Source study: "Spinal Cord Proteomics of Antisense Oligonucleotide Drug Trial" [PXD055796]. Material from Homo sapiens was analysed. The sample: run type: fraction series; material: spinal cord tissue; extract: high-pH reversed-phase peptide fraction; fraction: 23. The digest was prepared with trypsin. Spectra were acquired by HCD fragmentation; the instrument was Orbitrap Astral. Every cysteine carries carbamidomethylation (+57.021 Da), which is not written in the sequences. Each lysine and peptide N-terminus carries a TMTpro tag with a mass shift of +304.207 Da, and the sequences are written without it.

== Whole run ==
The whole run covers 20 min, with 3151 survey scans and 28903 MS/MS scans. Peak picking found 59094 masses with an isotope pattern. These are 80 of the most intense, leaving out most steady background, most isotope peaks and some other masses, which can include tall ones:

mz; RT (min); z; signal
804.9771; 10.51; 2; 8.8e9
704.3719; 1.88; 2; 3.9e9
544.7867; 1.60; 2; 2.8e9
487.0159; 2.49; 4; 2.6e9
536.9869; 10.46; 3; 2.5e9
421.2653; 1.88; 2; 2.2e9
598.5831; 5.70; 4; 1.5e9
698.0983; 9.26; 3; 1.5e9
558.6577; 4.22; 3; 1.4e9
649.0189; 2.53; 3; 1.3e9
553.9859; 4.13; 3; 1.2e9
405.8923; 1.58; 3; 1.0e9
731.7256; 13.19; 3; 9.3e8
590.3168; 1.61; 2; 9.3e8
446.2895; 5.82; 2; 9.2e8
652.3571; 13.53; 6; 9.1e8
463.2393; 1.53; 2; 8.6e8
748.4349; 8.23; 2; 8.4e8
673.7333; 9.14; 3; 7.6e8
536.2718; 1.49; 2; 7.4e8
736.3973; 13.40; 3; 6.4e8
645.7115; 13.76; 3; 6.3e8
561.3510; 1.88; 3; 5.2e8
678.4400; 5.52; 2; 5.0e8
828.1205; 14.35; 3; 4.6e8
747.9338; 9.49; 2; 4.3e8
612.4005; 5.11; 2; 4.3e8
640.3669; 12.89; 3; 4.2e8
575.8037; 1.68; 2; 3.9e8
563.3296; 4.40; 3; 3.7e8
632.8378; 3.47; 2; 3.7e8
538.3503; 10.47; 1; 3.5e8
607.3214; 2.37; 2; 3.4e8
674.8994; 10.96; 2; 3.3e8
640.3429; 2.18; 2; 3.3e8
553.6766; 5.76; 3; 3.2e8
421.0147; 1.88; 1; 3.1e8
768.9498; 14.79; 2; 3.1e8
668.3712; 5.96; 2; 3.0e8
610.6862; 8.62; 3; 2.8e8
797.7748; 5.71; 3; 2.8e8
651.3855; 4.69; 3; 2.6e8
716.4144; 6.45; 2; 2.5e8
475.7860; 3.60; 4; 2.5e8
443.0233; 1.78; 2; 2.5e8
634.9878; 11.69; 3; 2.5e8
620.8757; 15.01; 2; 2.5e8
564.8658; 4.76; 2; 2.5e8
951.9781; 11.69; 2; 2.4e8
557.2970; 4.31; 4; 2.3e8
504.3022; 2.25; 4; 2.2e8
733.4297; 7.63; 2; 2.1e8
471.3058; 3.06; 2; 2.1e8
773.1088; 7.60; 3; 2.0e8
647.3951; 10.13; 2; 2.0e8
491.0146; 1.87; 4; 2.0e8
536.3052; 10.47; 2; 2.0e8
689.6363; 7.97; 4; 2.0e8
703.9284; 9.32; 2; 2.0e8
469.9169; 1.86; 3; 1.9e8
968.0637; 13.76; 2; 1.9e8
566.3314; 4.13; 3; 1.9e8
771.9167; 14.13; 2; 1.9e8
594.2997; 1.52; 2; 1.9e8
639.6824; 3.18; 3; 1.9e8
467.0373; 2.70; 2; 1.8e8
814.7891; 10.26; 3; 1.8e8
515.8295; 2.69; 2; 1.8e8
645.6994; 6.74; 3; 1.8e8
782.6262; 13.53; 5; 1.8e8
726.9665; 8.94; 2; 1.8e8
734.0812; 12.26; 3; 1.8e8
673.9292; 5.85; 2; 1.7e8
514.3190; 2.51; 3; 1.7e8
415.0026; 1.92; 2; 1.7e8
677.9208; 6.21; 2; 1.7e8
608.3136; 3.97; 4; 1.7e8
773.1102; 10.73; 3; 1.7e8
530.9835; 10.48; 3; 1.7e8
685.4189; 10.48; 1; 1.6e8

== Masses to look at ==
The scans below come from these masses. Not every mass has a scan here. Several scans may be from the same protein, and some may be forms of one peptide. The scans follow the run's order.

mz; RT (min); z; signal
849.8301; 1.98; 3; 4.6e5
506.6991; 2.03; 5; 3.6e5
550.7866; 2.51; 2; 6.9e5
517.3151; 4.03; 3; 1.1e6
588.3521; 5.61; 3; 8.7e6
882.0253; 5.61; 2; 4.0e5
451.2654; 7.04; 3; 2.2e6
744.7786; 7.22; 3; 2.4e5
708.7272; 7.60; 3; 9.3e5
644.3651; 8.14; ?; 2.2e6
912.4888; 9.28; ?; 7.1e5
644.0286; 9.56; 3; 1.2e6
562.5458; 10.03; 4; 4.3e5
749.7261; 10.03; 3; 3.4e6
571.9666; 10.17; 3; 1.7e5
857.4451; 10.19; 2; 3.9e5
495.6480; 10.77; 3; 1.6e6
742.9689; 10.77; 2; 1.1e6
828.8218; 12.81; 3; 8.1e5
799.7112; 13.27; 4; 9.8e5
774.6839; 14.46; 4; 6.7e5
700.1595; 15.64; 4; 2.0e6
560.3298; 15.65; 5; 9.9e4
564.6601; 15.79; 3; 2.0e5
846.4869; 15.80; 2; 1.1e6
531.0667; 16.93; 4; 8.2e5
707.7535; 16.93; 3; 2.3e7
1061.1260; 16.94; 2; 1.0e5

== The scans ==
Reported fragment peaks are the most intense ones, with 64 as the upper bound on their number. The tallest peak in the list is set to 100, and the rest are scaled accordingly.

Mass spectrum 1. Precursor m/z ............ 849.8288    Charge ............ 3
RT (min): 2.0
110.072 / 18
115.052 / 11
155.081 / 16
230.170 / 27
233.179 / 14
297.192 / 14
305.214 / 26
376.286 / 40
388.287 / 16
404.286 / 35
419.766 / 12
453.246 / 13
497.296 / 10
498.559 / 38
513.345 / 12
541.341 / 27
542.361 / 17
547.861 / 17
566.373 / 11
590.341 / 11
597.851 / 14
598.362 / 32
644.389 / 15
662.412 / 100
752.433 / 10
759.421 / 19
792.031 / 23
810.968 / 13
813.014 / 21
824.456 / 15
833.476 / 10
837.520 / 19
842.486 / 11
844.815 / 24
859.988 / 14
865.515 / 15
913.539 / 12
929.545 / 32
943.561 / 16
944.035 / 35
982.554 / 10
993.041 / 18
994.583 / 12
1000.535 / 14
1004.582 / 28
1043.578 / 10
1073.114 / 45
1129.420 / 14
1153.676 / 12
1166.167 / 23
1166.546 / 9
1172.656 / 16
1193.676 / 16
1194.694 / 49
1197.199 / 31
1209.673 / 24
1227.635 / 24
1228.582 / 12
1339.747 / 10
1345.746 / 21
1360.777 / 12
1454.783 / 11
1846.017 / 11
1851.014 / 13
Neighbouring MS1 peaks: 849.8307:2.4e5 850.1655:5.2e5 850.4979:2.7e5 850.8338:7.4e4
Matched peaks: 662.41 y3, 547.86 y4^2, 404.29 b1, 541.34 b2, 598.36 b3, 752.43 b5, 865.52 b6, 497.30 b7^2, 1339.75 b11, 833.48 y10-17^2, 376.29 a1, 513.35 a2, 837.52 a6, 110.07 imm(H), 305.21 intact tag
Rank 1: VHGPGIQSGTTNKPNK
Certainty: almost certain, 99%

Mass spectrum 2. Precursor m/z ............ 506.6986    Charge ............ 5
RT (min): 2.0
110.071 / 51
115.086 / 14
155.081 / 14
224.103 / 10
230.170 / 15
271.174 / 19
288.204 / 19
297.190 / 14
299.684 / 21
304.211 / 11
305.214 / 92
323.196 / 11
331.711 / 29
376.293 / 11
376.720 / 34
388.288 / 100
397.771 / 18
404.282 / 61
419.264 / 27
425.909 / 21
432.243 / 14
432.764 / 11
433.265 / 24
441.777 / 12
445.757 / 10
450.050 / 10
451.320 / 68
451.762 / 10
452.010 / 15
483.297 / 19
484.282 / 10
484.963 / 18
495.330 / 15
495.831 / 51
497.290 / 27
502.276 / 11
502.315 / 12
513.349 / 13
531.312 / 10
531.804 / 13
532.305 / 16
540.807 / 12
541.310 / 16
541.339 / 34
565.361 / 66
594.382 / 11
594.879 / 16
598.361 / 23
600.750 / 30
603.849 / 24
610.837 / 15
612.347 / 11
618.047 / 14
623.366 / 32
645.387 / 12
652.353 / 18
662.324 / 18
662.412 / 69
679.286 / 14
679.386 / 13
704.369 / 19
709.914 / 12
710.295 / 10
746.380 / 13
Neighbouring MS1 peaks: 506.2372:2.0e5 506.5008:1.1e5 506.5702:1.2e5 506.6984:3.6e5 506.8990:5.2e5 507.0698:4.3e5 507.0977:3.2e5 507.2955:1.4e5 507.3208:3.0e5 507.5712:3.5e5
Matched peaks: 451.32 y1, 565.36 y2, 662.41 y3, 331.71 y3^2, 404.28 b1, 541.34 b2, 271.17 b2^2, 598.36 b3, 299.68 b3^2, 376.72 b5^2, 433.27 b6^2, 497.29 b7^2, 540.81 b8^2, 610.84 b10^2, 623.37 b13^3, 645.39 y3-17, 323.20 y3-17^2, 531.80 b8-18^2, 652.35 b11-18^2, 513.35 a2, 155.08 int GP, 110.07 imm(H), 305.21 intact tag, 532.31 b8-18^2+i, 541.31 b8^2+i
Rank 1: VHGPGIQSGT(-18.01)TNKPNK
Certainty: about even, 45%
Other candidates: VHGPGIQS(-18.01)GTTNKPNK [less likely, 30%]; VHGPGIQSGTT(-18.01)NKPNK [less likely, 10%]
Localization is not certain.

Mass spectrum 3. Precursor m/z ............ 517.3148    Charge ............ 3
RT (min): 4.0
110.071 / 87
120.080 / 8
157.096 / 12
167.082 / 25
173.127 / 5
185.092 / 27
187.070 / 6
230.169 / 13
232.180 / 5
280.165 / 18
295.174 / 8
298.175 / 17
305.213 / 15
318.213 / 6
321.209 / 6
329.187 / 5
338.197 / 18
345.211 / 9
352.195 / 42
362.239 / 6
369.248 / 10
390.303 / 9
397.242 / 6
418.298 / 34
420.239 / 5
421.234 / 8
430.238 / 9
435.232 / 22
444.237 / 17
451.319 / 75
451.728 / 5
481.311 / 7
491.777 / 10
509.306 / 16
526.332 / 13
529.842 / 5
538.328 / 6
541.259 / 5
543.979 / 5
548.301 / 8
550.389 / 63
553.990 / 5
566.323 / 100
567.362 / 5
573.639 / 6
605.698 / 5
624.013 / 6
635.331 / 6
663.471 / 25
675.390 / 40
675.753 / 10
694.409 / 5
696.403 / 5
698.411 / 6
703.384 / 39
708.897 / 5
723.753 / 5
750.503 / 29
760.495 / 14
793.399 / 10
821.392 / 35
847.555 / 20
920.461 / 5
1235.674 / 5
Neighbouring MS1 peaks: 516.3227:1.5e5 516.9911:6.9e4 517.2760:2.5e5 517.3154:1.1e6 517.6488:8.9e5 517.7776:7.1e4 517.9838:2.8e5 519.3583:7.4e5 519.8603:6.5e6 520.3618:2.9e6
Matched peaks: 451.32 y1, 550.39 y2, 663.47 y3, 750.50 y4, 847.56 y5, 362.24 b1, 509.31 b2, 566.32 b3, 703.38 b4, 352.20 b4^2, 444.24 b6^2, 435.23 b6-18^2, 491.78 b7-18^2, 481.31 a2, 538.33 a3, 675.39 a4, 157.10 int PS-28, 167.08 int PS-18, 185.09 int PS, 280.17 int PSL-18, 298.18 int PSL, 397.24 int PSLV, 110.07 imm(H), 120.08 imm(F), 305.21 intact tag
Rank 1: GFGHPSLVK
Certainty: almost certain, 99%

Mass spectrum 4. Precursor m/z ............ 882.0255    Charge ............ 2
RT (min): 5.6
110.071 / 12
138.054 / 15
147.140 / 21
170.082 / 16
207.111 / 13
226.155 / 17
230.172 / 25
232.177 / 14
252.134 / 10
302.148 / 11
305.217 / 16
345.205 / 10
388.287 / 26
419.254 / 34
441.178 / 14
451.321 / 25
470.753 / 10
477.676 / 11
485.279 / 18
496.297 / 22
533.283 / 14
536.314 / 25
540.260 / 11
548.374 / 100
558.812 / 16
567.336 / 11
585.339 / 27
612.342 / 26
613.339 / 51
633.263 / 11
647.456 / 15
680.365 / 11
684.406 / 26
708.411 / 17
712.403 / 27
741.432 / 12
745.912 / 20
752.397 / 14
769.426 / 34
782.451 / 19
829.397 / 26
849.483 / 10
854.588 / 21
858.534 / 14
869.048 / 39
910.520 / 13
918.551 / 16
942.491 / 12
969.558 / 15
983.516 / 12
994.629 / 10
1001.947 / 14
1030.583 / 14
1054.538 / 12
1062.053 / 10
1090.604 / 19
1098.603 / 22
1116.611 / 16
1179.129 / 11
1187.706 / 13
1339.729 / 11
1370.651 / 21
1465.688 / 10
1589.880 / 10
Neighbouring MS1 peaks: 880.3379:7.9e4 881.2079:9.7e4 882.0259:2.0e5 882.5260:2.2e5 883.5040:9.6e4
Matched peaks: 451.32 y1, 548.37 y2, 994.63 y6, 419.25 b1, 613.34 b3, 712.40 b4, 769.43 b5, 969.56 b7, 485.28 b7^2, 1116.61 b8, 558.81 b8^2, 752.40 b5-17, 1098.60 b8-18, 585.34 a3, 741.43 a5, 110.07 imm(H), 305.22 intact tag
Rank 1: NGHVGISFVPK
Certainty: almost certain, 99%

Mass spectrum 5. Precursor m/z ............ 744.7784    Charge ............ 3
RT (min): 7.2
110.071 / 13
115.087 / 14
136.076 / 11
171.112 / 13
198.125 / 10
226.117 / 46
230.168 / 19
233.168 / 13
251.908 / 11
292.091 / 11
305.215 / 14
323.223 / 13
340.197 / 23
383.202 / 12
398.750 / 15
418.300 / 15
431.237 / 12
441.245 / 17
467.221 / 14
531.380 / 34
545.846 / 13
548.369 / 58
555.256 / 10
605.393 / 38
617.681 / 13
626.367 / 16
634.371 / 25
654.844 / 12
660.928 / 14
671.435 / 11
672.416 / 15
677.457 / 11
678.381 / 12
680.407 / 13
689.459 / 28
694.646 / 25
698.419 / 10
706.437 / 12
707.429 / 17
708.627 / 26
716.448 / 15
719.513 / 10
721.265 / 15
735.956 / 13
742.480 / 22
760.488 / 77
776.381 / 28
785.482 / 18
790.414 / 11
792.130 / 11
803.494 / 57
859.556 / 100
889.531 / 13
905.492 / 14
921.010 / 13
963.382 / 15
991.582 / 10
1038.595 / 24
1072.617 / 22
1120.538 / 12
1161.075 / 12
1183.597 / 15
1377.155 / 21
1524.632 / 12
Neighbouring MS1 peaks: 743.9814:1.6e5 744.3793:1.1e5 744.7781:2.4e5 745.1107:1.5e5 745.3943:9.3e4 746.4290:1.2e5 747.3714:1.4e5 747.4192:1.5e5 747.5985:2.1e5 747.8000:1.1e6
Matched peaks: 548.37 y2, 605.39 y3, 706.44 y4, 803.49 y5, 991.58 y7, 418.30 b1, 531.38 b2, 689.46 b4, 760.49 b5, 859.56 b6, 785.48 y5-18, 678.38 y10-18^2, 671.44 b4-18, 742.48 b5-18, 383.20 int PQ(+0.98)R, 305.22 intact tag
Rank 1: LIGTAVPQ(+0.98)RTSPTGPK
Certainty: more likely than not, 70%
Other candidates: LIGTAVPQRTSPTGPK with an M+1 precursor [less likely, 20%]
Either deamidation, or the instrument picked a heavier isotope.

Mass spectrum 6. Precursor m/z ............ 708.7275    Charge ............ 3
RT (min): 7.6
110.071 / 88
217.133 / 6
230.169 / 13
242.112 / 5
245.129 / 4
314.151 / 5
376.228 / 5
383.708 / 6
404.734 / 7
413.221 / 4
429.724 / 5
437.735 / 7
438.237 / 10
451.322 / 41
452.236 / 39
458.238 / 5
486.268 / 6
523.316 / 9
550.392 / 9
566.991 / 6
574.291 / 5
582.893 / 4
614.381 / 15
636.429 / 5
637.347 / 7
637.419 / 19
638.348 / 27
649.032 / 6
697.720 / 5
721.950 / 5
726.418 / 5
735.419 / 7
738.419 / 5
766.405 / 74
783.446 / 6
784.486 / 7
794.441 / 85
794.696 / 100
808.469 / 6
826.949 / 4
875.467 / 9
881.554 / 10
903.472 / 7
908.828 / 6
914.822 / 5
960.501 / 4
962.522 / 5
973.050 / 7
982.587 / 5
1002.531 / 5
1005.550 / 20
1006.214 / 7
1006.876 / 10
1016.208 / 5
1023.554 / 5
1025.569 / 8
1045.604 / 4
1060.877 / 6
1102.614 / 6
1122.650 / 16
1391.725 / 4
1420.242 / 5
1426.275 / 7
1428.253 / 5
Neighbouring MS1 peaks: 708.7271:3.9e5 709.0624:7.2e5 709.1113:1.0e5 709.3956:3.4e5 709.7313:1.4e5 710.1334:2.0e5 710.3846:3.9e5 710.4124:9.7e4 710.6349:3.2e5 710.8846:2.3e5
Matched peaks: 451.32 y1, 550.39 y2, 637.42 y3, 784.49 y4, 881.55 y5, 1122.65 y8, 523.32 b2, 638.35 b3, 766.41 b4, 903.47 b5, 452.24 b5^2, 1002.53 b6, 735.42 y11-17^2, 875.47 a5, 217.13 int PF-28, 242.11 int PGS, 245.13 int PF, 110.07 imm(H)
Rank 1: FADQHVPGSPFSVK
Certainty: almost certain, 99%

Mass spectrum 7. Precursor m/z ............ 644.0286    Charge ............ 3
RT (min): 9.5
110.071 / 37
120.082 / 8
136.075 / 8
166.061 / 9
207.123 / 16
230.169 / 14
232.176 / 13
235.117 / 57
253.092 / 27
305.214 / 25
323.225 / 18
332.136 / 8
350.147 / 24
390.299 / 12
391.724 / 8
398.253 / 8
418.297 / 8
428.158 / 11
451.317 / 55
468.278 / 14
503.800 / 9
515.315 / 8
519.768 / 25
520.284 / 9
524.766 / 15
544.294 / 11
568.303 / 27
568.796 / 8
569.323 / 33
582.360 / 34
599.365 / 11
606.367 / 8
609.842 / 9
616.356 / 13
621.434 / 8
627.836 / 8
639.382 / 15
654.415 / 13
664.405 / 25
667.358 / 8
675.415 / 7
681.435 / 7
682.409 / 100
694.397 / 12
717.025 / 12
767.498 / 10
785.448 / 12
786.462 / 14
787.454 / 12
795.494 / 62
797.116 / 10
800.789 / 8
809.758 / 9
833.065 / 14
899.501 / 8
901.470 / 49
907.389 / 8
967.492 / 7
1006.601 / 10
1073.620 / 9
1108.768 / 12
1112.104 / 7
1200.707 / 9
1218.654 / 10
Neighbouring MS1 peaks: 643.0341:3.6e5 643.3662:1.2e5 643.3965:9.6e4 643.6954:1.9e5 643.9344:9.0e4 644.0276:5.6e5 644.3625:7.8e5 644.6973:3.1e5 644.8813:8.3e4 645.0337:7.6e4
Matched peaks: 451.32 y1, 582.36 y2, 639.38 y3, 786.46 y4, 901.47 y5, 519.77 y6^2, 568.30 y7^2, 468.28 b1, 569.32 b2, 682.41 b3, 795.49 b4, 515.32 b6^2, 664.41 b3-18, 654.42 a3, 767.50 a4, 207.12 int PH-28, 235.12 int PH, 253.09 int HD, 350.15 int PHD, 110.07 imm(H), 120.08 imm(F), 136.08 imm(Y), 305.21 intact tag
Rank 1: YTLIPHDFGMK
Certainty: almost certain, 99%

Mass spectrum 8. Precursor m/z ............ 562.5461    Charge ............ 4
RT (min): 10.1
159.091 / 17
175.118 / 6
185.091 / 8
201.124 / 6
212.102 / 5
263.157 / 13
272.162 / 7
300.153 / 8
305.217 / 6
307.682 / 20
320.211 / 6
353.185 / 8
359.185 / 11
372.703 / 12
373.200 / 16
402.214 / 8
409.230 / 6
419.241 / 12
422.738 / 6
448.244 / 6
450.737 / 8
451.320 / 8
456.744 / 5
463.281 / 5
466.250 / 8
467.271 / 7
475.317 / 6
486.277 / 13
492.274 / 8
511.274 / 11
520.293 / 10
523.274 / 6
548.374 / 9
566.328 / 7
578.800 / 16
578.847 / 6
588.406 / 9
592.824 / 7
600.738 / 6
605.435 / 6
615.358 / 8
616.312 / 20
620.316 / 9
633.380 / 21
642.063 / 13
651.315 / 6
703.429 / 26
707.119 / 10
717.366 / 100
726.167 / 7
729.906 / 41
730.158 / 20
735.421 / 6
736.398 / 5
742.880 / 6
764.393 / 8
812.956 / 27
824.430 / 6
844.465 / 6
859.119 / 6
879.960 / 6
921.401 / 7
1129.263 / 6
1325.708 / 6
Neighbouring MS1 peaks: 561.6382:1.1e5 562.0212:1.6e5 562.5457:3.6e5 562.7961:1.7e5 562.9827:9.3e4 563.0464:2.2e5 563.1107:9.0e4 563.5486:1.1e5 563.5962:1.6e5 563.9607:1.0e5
Matched peaks: 175.12 y1, 419.24 y3, 620.32 y5, 717.37 y6, 359.19 y6^2, 272.16 b2^2, 307.68 b3^2, 373.20 b4^2, 844.47 b5, 422.74 b5^2, 466.25 b6^2, 616.31 b9^2, 402.21 y3-17, 450.74 y8-17^2, 742.88 y14-18^2, 263.16 b2-18^2, 578.80 b8-18^2, 159.09 imm(W)
Rank 1: HTAMVSWGGVSIPNSPFR
Certainty: almost certain, 99%

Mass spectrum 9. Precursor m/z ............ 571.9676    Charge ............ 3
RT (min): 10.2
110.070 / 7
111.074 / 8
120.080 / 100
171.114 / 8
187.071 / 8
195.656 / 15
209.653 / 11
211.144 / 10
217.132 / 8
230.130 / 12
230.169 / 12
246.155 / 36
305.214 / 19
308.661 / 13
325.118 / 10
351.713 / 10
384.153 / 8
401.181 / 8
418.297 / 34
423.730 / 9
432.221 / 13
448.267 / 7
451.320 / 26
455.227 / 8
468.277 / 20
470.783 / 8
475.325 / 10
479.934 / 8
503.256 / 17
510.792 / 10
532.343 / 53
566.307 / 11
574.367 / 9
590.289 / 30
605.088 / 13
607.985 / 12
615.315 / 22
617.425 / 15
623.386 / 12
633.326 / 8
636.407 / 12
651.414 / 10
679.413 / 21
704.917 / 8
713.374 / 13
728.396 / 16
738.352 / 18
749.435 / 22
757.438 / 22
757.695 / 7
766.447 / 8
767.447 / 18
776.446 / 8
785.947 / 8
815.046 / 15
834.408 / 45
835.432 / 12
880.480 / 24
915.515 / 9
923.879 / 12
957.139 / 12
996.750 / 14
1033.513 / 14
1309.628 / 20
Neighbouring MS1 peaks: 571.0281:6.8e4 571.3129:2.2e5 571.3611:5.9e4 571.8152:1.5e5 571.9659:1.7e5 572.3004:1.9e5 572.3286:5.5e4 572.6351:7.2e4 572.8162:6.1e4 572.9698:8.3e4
Matched peaks: 246.16 y2, 432.22 y4, 503.26 y5, 590.29 y6, 834.41 y8, 418.30 b1, 532.34 b2, 679.41 b3, 766.45 b4, 880.48 b5, 651.41 a3, 120.08 imm(F), 305.21 intact tag
Rank 1: INFSNPFSAADAR
Certainty: almost certain, 99%

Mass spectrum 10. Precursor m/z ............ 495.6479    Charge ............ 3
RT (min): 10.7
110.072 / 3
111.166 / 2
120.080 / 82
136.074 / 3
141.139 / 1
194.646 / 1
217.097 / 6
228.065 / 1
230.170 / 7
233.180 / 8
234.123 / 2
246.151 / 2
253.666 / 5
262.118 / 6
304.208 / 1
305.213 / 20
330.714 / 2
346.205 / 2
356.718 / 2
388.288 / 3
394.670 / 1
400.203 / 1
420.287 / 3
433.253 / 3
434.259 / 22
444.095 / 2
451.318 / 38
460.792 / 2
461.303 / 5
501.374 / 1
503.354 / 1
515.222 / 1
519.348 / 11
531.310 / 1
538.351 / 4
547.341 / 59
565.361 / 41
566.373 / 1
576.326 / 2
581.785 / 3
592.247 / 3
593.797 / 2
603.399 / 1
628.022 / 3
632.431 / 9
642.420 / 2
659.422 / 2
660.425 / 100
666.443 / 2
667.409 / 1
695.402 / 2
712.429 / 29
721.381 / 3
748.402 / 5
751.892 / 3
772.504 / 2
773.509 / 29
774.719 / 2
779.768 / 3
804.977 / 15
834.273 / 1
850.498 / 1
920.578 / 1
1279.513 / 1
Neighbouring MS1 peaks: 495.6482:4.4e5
Matched peaks: 451.32 y1, 565.36 y2, 712.43 y3, 356.72 y3^2, 434.26 b1, 547.34 b2, 660.43 b3, 773.51 b4, 920.58 b5, 695.40 y3-17, 642.42 b3-18, 519.35 a2, 632.43 a3, 234.12 int FN-28, 262.12 int FN, 120.08 imm(F), 305.21 intact tag
Rank 1: ELLIFNK
Certainty: almost certain, 98%

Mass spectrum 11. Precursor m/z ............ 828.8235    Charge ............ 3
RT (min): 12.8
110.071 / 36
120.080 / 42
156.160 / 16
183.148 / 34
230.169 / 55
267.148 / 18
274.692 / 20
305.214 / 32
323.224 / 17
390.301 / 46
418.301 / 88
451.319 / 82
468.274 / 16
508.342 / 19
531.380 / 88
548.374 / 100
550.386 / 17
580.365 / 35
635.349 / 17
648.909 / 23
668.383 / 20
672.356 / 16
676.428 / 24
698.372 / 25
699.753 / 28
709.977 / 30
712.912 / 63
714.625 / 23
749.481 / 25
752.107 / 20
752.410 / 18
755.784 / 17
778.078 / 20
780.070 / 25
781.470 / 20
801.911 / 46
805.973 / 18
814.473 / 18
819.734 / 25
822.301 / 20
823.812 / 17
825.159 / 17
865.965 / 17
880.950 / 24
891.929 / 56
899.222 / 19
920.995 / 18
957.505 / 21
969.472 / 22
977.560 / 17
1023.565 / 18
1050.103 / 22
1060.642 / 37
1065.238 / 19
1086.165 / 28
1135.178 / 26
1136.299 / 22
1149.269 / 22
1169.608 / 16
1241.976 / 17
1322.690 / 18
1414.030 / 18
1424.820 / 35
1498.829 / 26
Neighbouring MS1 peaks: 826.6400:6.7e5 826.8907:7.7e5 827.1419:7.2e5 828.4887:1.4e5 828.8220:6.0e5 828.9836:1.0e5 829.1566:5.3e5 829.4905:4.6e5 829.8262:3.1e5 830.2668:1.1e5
Matched peaks: 451.32 y1, 580.37 y2, 1424.82 y7, 712.91 y7^2, 921.00 y11^2, 977.56 y12^2, 418.30 b1, 531.38 b2, 1060.64 b7, 390.30 a1, 305.21 intact tag
Rank 1: ILLGMLDPAEKDEK
Certainty: about even, 60%

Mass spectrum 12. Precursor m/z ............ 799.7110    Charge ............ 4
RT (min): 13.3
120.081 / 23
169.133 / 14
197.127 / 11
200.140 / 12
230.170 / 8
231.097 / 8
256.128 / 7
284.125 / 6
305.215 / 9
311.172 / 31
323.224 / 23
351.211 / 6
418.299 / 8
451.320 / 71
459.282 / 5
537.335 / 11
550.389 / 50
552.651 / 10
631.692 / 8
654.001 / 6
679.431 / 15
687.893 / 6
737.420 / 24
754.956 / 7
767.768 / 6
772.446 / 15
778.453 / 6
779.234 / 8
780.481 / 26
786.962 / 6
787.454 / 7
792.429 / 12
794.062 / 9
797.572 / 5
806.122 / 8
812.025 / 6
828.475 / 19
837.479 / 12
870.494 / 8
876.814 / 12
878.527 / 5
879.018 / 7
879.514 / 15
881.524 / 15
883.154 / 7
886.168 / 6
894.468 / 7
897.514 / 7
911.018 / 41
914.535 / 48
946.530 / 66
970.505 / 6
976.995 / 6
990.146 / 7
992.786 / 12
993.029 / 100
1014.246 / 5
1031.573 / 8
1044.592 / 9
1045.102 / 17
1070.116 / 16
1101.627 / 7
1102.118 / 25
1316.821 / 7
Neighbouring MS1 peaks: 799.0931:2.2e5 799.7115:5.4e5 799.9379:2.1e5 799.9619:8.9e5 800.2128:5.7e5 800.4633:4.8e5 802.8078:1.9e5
Matched peaks: 451.32 y1, 550.39 y2, 679.43 y3, 780.48 y4, 881.52 y5, 537.34 b7^2, 687.89 b10^2, 737.42 b11^2, 786.96 b12^2, 837.48 b13^2, 911.02 b14^2, 946.53 b15^2, 1044.59 b17^2, 1101.63 b18^2, 778.45 b12-17^2, 828.48 b13-18^2, 169.13 int PV-28, 197.13 int PV, 231.10 int ET, 311.17 int PVN, 120.08 imm(F), 305.22 intact tag, 1045.10 b17^2+i
Rank 1: VETGILRPGM(+15.99)VVTFAPVNITTEVK
Certainty: almost certain, 98%

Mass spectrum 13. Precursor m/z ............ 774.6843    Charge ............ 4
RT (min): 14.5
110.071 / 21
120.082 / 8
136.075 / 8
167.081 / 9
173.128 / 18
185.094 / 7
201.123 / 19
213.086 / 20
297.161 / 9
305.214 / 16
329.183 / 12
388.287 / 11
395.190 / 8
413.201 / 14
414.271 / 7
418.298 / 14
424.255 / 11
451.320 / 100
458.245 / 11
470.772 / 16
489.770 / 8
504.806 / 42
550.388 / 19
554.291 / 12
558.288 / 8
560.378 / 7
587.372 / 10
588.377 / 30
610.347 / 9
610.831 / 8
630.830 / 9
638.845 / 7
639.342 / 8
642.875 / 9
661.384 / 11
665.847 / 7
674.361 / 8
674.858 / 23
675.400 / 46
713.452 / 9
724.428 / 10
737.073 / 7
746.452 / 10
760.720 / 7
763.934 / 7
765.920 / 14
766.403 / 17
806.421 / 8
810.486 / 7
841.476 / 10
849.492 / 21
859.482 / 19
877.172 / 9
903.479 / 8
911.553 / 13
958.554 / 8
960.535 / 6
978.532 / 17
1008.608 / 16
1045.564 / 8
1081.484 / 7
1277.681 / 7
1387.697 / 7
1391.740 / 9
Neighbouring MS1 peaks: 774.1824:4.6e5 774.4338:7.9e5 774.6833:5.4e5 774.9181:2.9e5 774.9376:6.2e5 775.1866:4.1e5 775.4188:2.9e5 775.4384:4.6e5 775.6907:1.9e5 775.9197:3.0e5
Matched peaks: 451.32 y1, 550.39 y2, 713.45 y3, 911.55 y5, 1008.61 y6, 504.81 y6^2, 418.30 b1, 560.38 b3, 675.40 b4, 859.48 b6, 958.55 b7, 841.48 b6-18, 413.20 int PDIS, 120.08 imm(F), 136.08 imm(Y), 305.21 intact tag
Rank 1: LAADPSVVNLGQGFPDISPPTYVK with an M+2 precursor
Certainty: highly likely, 90%

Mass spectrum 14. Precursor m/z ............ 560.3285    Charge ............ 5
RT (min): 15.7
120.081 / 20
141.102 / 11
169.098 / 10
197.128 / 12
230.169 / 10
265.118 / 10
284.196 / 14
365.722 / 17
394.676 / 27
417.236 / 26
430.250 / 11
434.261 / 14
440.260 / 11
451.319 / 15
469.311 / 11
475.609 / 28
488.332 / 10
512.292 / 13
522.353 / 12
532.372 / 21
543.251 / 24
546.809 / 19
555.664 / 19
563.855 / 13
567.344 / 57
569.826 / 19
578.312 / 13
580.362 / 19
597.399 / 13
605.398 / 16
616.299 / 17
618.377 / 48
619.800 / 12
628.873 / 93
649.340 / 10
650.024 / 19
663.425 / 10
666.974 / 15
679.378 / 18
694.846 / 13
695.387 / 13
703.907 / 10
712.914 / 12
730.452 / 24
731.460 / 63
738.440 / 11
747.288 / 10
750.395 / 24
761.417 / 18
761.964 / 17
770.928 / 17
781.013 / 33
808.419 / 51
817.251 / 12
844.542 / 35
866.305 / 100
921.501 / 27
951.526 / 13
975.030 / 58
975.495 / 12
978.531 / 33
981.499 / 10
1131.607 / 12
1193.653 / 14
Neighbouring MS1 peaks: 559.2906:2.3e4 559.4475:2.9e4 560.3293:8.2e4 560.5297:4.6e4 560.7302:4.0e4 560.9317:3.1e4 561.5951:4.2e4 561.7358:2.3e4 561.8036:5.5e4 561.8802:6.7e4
Matched peaks: 451.32 y1, 580.36 y2, 695.39 y3, 628.87 y5^2, 712.91 y7^2, 475.61 y7^3, 434.26 b1, 618.38 b3, 731.46 b4, 844.54 b5, 703.91 y7-18^2, 761.42 y8-18^2, 284.20 int LLG
Rank 1: ELAILLGMLDPAEKDEK
Certainty: almost certain, 99%

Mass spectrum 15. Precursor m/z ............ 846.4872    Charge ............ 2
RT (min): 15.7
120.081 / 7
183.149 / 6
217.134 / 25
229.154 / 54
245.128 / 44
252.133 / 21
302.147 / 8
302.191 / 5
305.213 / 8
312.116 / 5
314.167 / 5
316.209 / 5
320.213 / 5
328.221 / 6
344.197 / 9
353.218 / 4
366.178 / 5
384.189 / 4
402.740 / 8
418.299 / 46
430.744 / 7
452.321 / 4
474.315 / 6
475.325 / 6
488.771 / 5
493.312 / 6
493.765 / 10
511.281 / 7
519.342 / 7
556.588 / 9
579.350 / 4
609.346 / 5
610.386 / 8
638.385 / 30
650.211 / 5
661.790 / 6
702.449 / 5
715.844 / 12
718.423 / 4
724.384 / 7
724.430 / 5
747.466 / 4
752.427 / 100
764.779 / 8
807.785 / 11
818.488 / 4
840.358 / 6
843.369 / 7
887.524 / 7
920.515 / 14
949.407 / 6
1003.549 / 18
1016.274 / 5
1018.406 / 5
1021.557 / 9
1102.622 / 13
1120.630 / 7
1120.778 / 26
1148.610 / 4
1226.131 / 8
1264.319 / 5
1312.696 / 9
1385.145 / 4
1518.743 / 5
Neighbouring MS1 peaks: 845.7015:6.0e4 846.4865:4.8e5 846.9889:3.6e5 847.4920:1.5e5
Matched peaks: 229.15 y2, 328.22 y3, 418.30 b1, 475.33 b2, 638.39 b3, 752.43 b4, 920.52 b6, 1021.56 b7, 1120.63 b8, 1003.55 b7-18, 1102.62 b8-18, 610.39 a3, 724.43 a4, 217.13 int PF-28, 245.13 int PF, 344.20 int VPF, 384.19 int NPAT, 120.08 imm(F), 305.21 intact tag
Rank 1: IGYNPATVPFVPI
Certainty: almost certain, 99%

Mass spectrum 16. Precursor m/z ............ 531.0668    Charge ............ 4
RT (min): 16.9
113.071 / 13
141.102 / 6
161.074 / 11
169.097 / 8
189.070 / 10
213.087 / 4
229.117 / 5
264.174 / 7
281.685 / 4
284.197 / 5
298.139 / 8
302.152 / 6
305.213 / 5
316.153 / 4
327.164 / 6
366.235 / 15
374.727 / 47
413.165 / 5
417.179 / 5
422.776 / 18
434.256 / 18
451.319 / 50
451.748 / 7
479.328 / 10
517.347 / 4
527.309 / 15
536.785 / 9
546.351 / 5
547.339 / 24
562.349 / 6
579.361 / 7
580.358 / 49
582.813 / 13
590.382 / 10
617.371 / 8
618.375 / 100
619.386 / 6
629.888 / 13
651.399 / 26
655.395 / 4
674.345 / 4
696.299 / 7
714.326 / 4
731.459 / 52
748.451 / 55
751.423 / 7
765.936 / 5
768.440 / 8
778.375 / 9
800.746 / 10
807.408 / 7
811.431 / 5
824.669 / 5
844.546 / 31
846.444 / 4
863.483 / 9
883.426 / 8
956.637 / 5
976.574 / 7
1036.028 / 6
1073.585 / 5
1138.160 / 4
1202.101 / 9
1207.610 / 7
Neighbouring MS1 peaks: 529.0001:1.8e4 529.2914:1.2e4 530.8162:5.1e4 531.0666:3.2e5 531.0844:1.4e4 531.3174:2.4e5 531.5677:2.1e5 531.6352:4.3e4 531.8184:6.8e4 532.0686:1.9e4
Relative to scan 14, the neutral mass is about 676.37 Da lighter. The peaks in common include scan 14's b1, b3, b4, b5, y1 and y2. Moved by the same mass, divided by the ion's charge: that scan's y7^2 to 374.73 (y4^2 here).
Matched peaks: 451.32 y1, 580.36 y2, 651.40 y3, 748.45 y4, 374.73 y4^2, 863.48 y5, 976.57 y6, 582.81 y8^2, 434.26 b1, 547.34 b2, 618.38 b3, 731.46 b4, 844.55 b5, 562.35 y2-18, 281.69 y2-18^2, 846.44 y5-17, 590.38 a3, 141.10 int PA-28, 161.07 int GM-28, 169.10 int PA, 189.07 int GM, 213.09 int DP, 229.12 int LD, 284.20 int LLG, 298.14 int PAE, 302.15 int LGM, 413.17 int DPAE, 417.18 int GMLD, 305.21 intact tag
Rank 1: ELAILLGMLDPAEK
Certainty: almost certain, 99%

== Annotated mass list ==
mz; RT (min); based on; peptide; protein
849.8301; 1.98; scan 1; VHGPGIQSGTTNKPNK; FLNA
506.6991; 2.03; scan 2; VHGPGIQSGT(-18.01)TNKPNK (site uncertain); FLNA
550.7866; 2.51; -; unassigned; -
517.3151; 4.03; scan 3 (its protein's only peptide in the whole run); GFGHPSLVK; KYAT3 (rests on one peptide)
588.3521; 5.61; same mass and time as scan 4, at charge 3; NGHVGISFVPK; FLNA
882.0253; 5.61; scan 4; NGHVGISFVPK; FLNA
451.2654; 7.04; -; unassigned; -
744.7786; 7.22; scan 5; LIGTAVPQ(+0.98)RTSPTGPK (uncertain); MAPRE3
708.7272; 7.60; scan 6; FADQHVPGSPFSVK; FLNA
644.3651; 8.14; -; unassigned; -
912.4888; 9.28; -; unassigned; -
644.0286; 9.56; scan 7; YTLIPHDFGMK; PARP1
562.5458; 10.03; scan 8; HTAMVSWGGVSIPNSPFR; FLNA
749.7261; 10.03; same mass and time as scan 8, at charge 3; HTAMVSWGGVSIPNSPFR; FLNA
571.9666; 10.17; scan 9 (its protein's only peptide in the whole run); INFSNPFSAADAR; RCAN1 (rests on one peptide)
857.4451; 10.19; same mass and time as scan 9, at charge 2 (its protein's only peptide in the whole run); INFSNPFSAADAR; RCAN1 (rests on one peptide)
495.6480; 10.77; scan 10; ELLIFNK; PARP1
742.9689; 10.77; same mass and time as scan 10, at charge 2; ELLIFNK; PARP1
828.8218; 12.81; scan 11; ILLGMLDPAEKDEK (uncertain); PRDX6, if the peptide is right
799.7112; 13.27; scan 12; VETGILRPGM(+15.99)VVTFAPVNITTEVK; EEF1A2
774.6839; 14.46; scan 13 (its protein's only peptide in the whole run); LAADPSVVNLGQGFPDISPPTYVK with an M+2 precursor; KYAT3 (rests on one peptide)
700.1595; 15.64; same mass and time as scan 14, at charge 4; ELAILLGMLDPAEKDEK; PRDX6
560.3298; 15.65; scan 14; ELAILLGMLDPAEKDEK; PRDX6
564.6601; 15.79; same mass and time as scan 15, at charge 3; IGYNPATVPFVPI; EEF1A2
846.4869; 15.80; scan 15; IGYNPATVPFVPI; EEF1A2
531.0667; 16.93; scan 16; ELAILLGMLDPAEK; PRDX6
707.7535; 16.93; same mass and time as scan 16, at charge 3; ELAILLGMLDPAEK; PRDX6
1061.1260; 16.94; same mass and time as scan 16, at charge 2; ELAILLGMLDPAEK; PRDX6

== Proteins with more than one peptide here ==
- Scans 1, 2, 4, 6 and 8: 4 peptides of Filamin-A (FLNA, P21333). These scans cover residues 743-760, 1360-1375, 2004-2014 and 2120-2133 of its 2647 residues.
- Scans 3 and 13: 2 peptides of Kynurenine--oxoglutarate transaminase 3 (KYAT3, Q6YP21). These scans cover residues 59-82 and 100-108 of its 454 residues.
- Scans 7 and 10: 2 peptides of Poly [ADP-ribose] polymerase 1 (PARP1, P09874). These scans cover residues 263-269 and 737-747 of its 1014 residues.
- Scans 12 and 15: 2 peptides of Elongation factor 1-alpha 2 (EEF1A2, Q05639). These scans cover residues 181-193 and 267-290 of its 463 residues.
- Scans 14 and 16: 2 peptides of Peroxiredoxin-6 (PRDX6, P30041). These scans cover residues 109-125 of its 224 residues. Scan 11 may belong here too.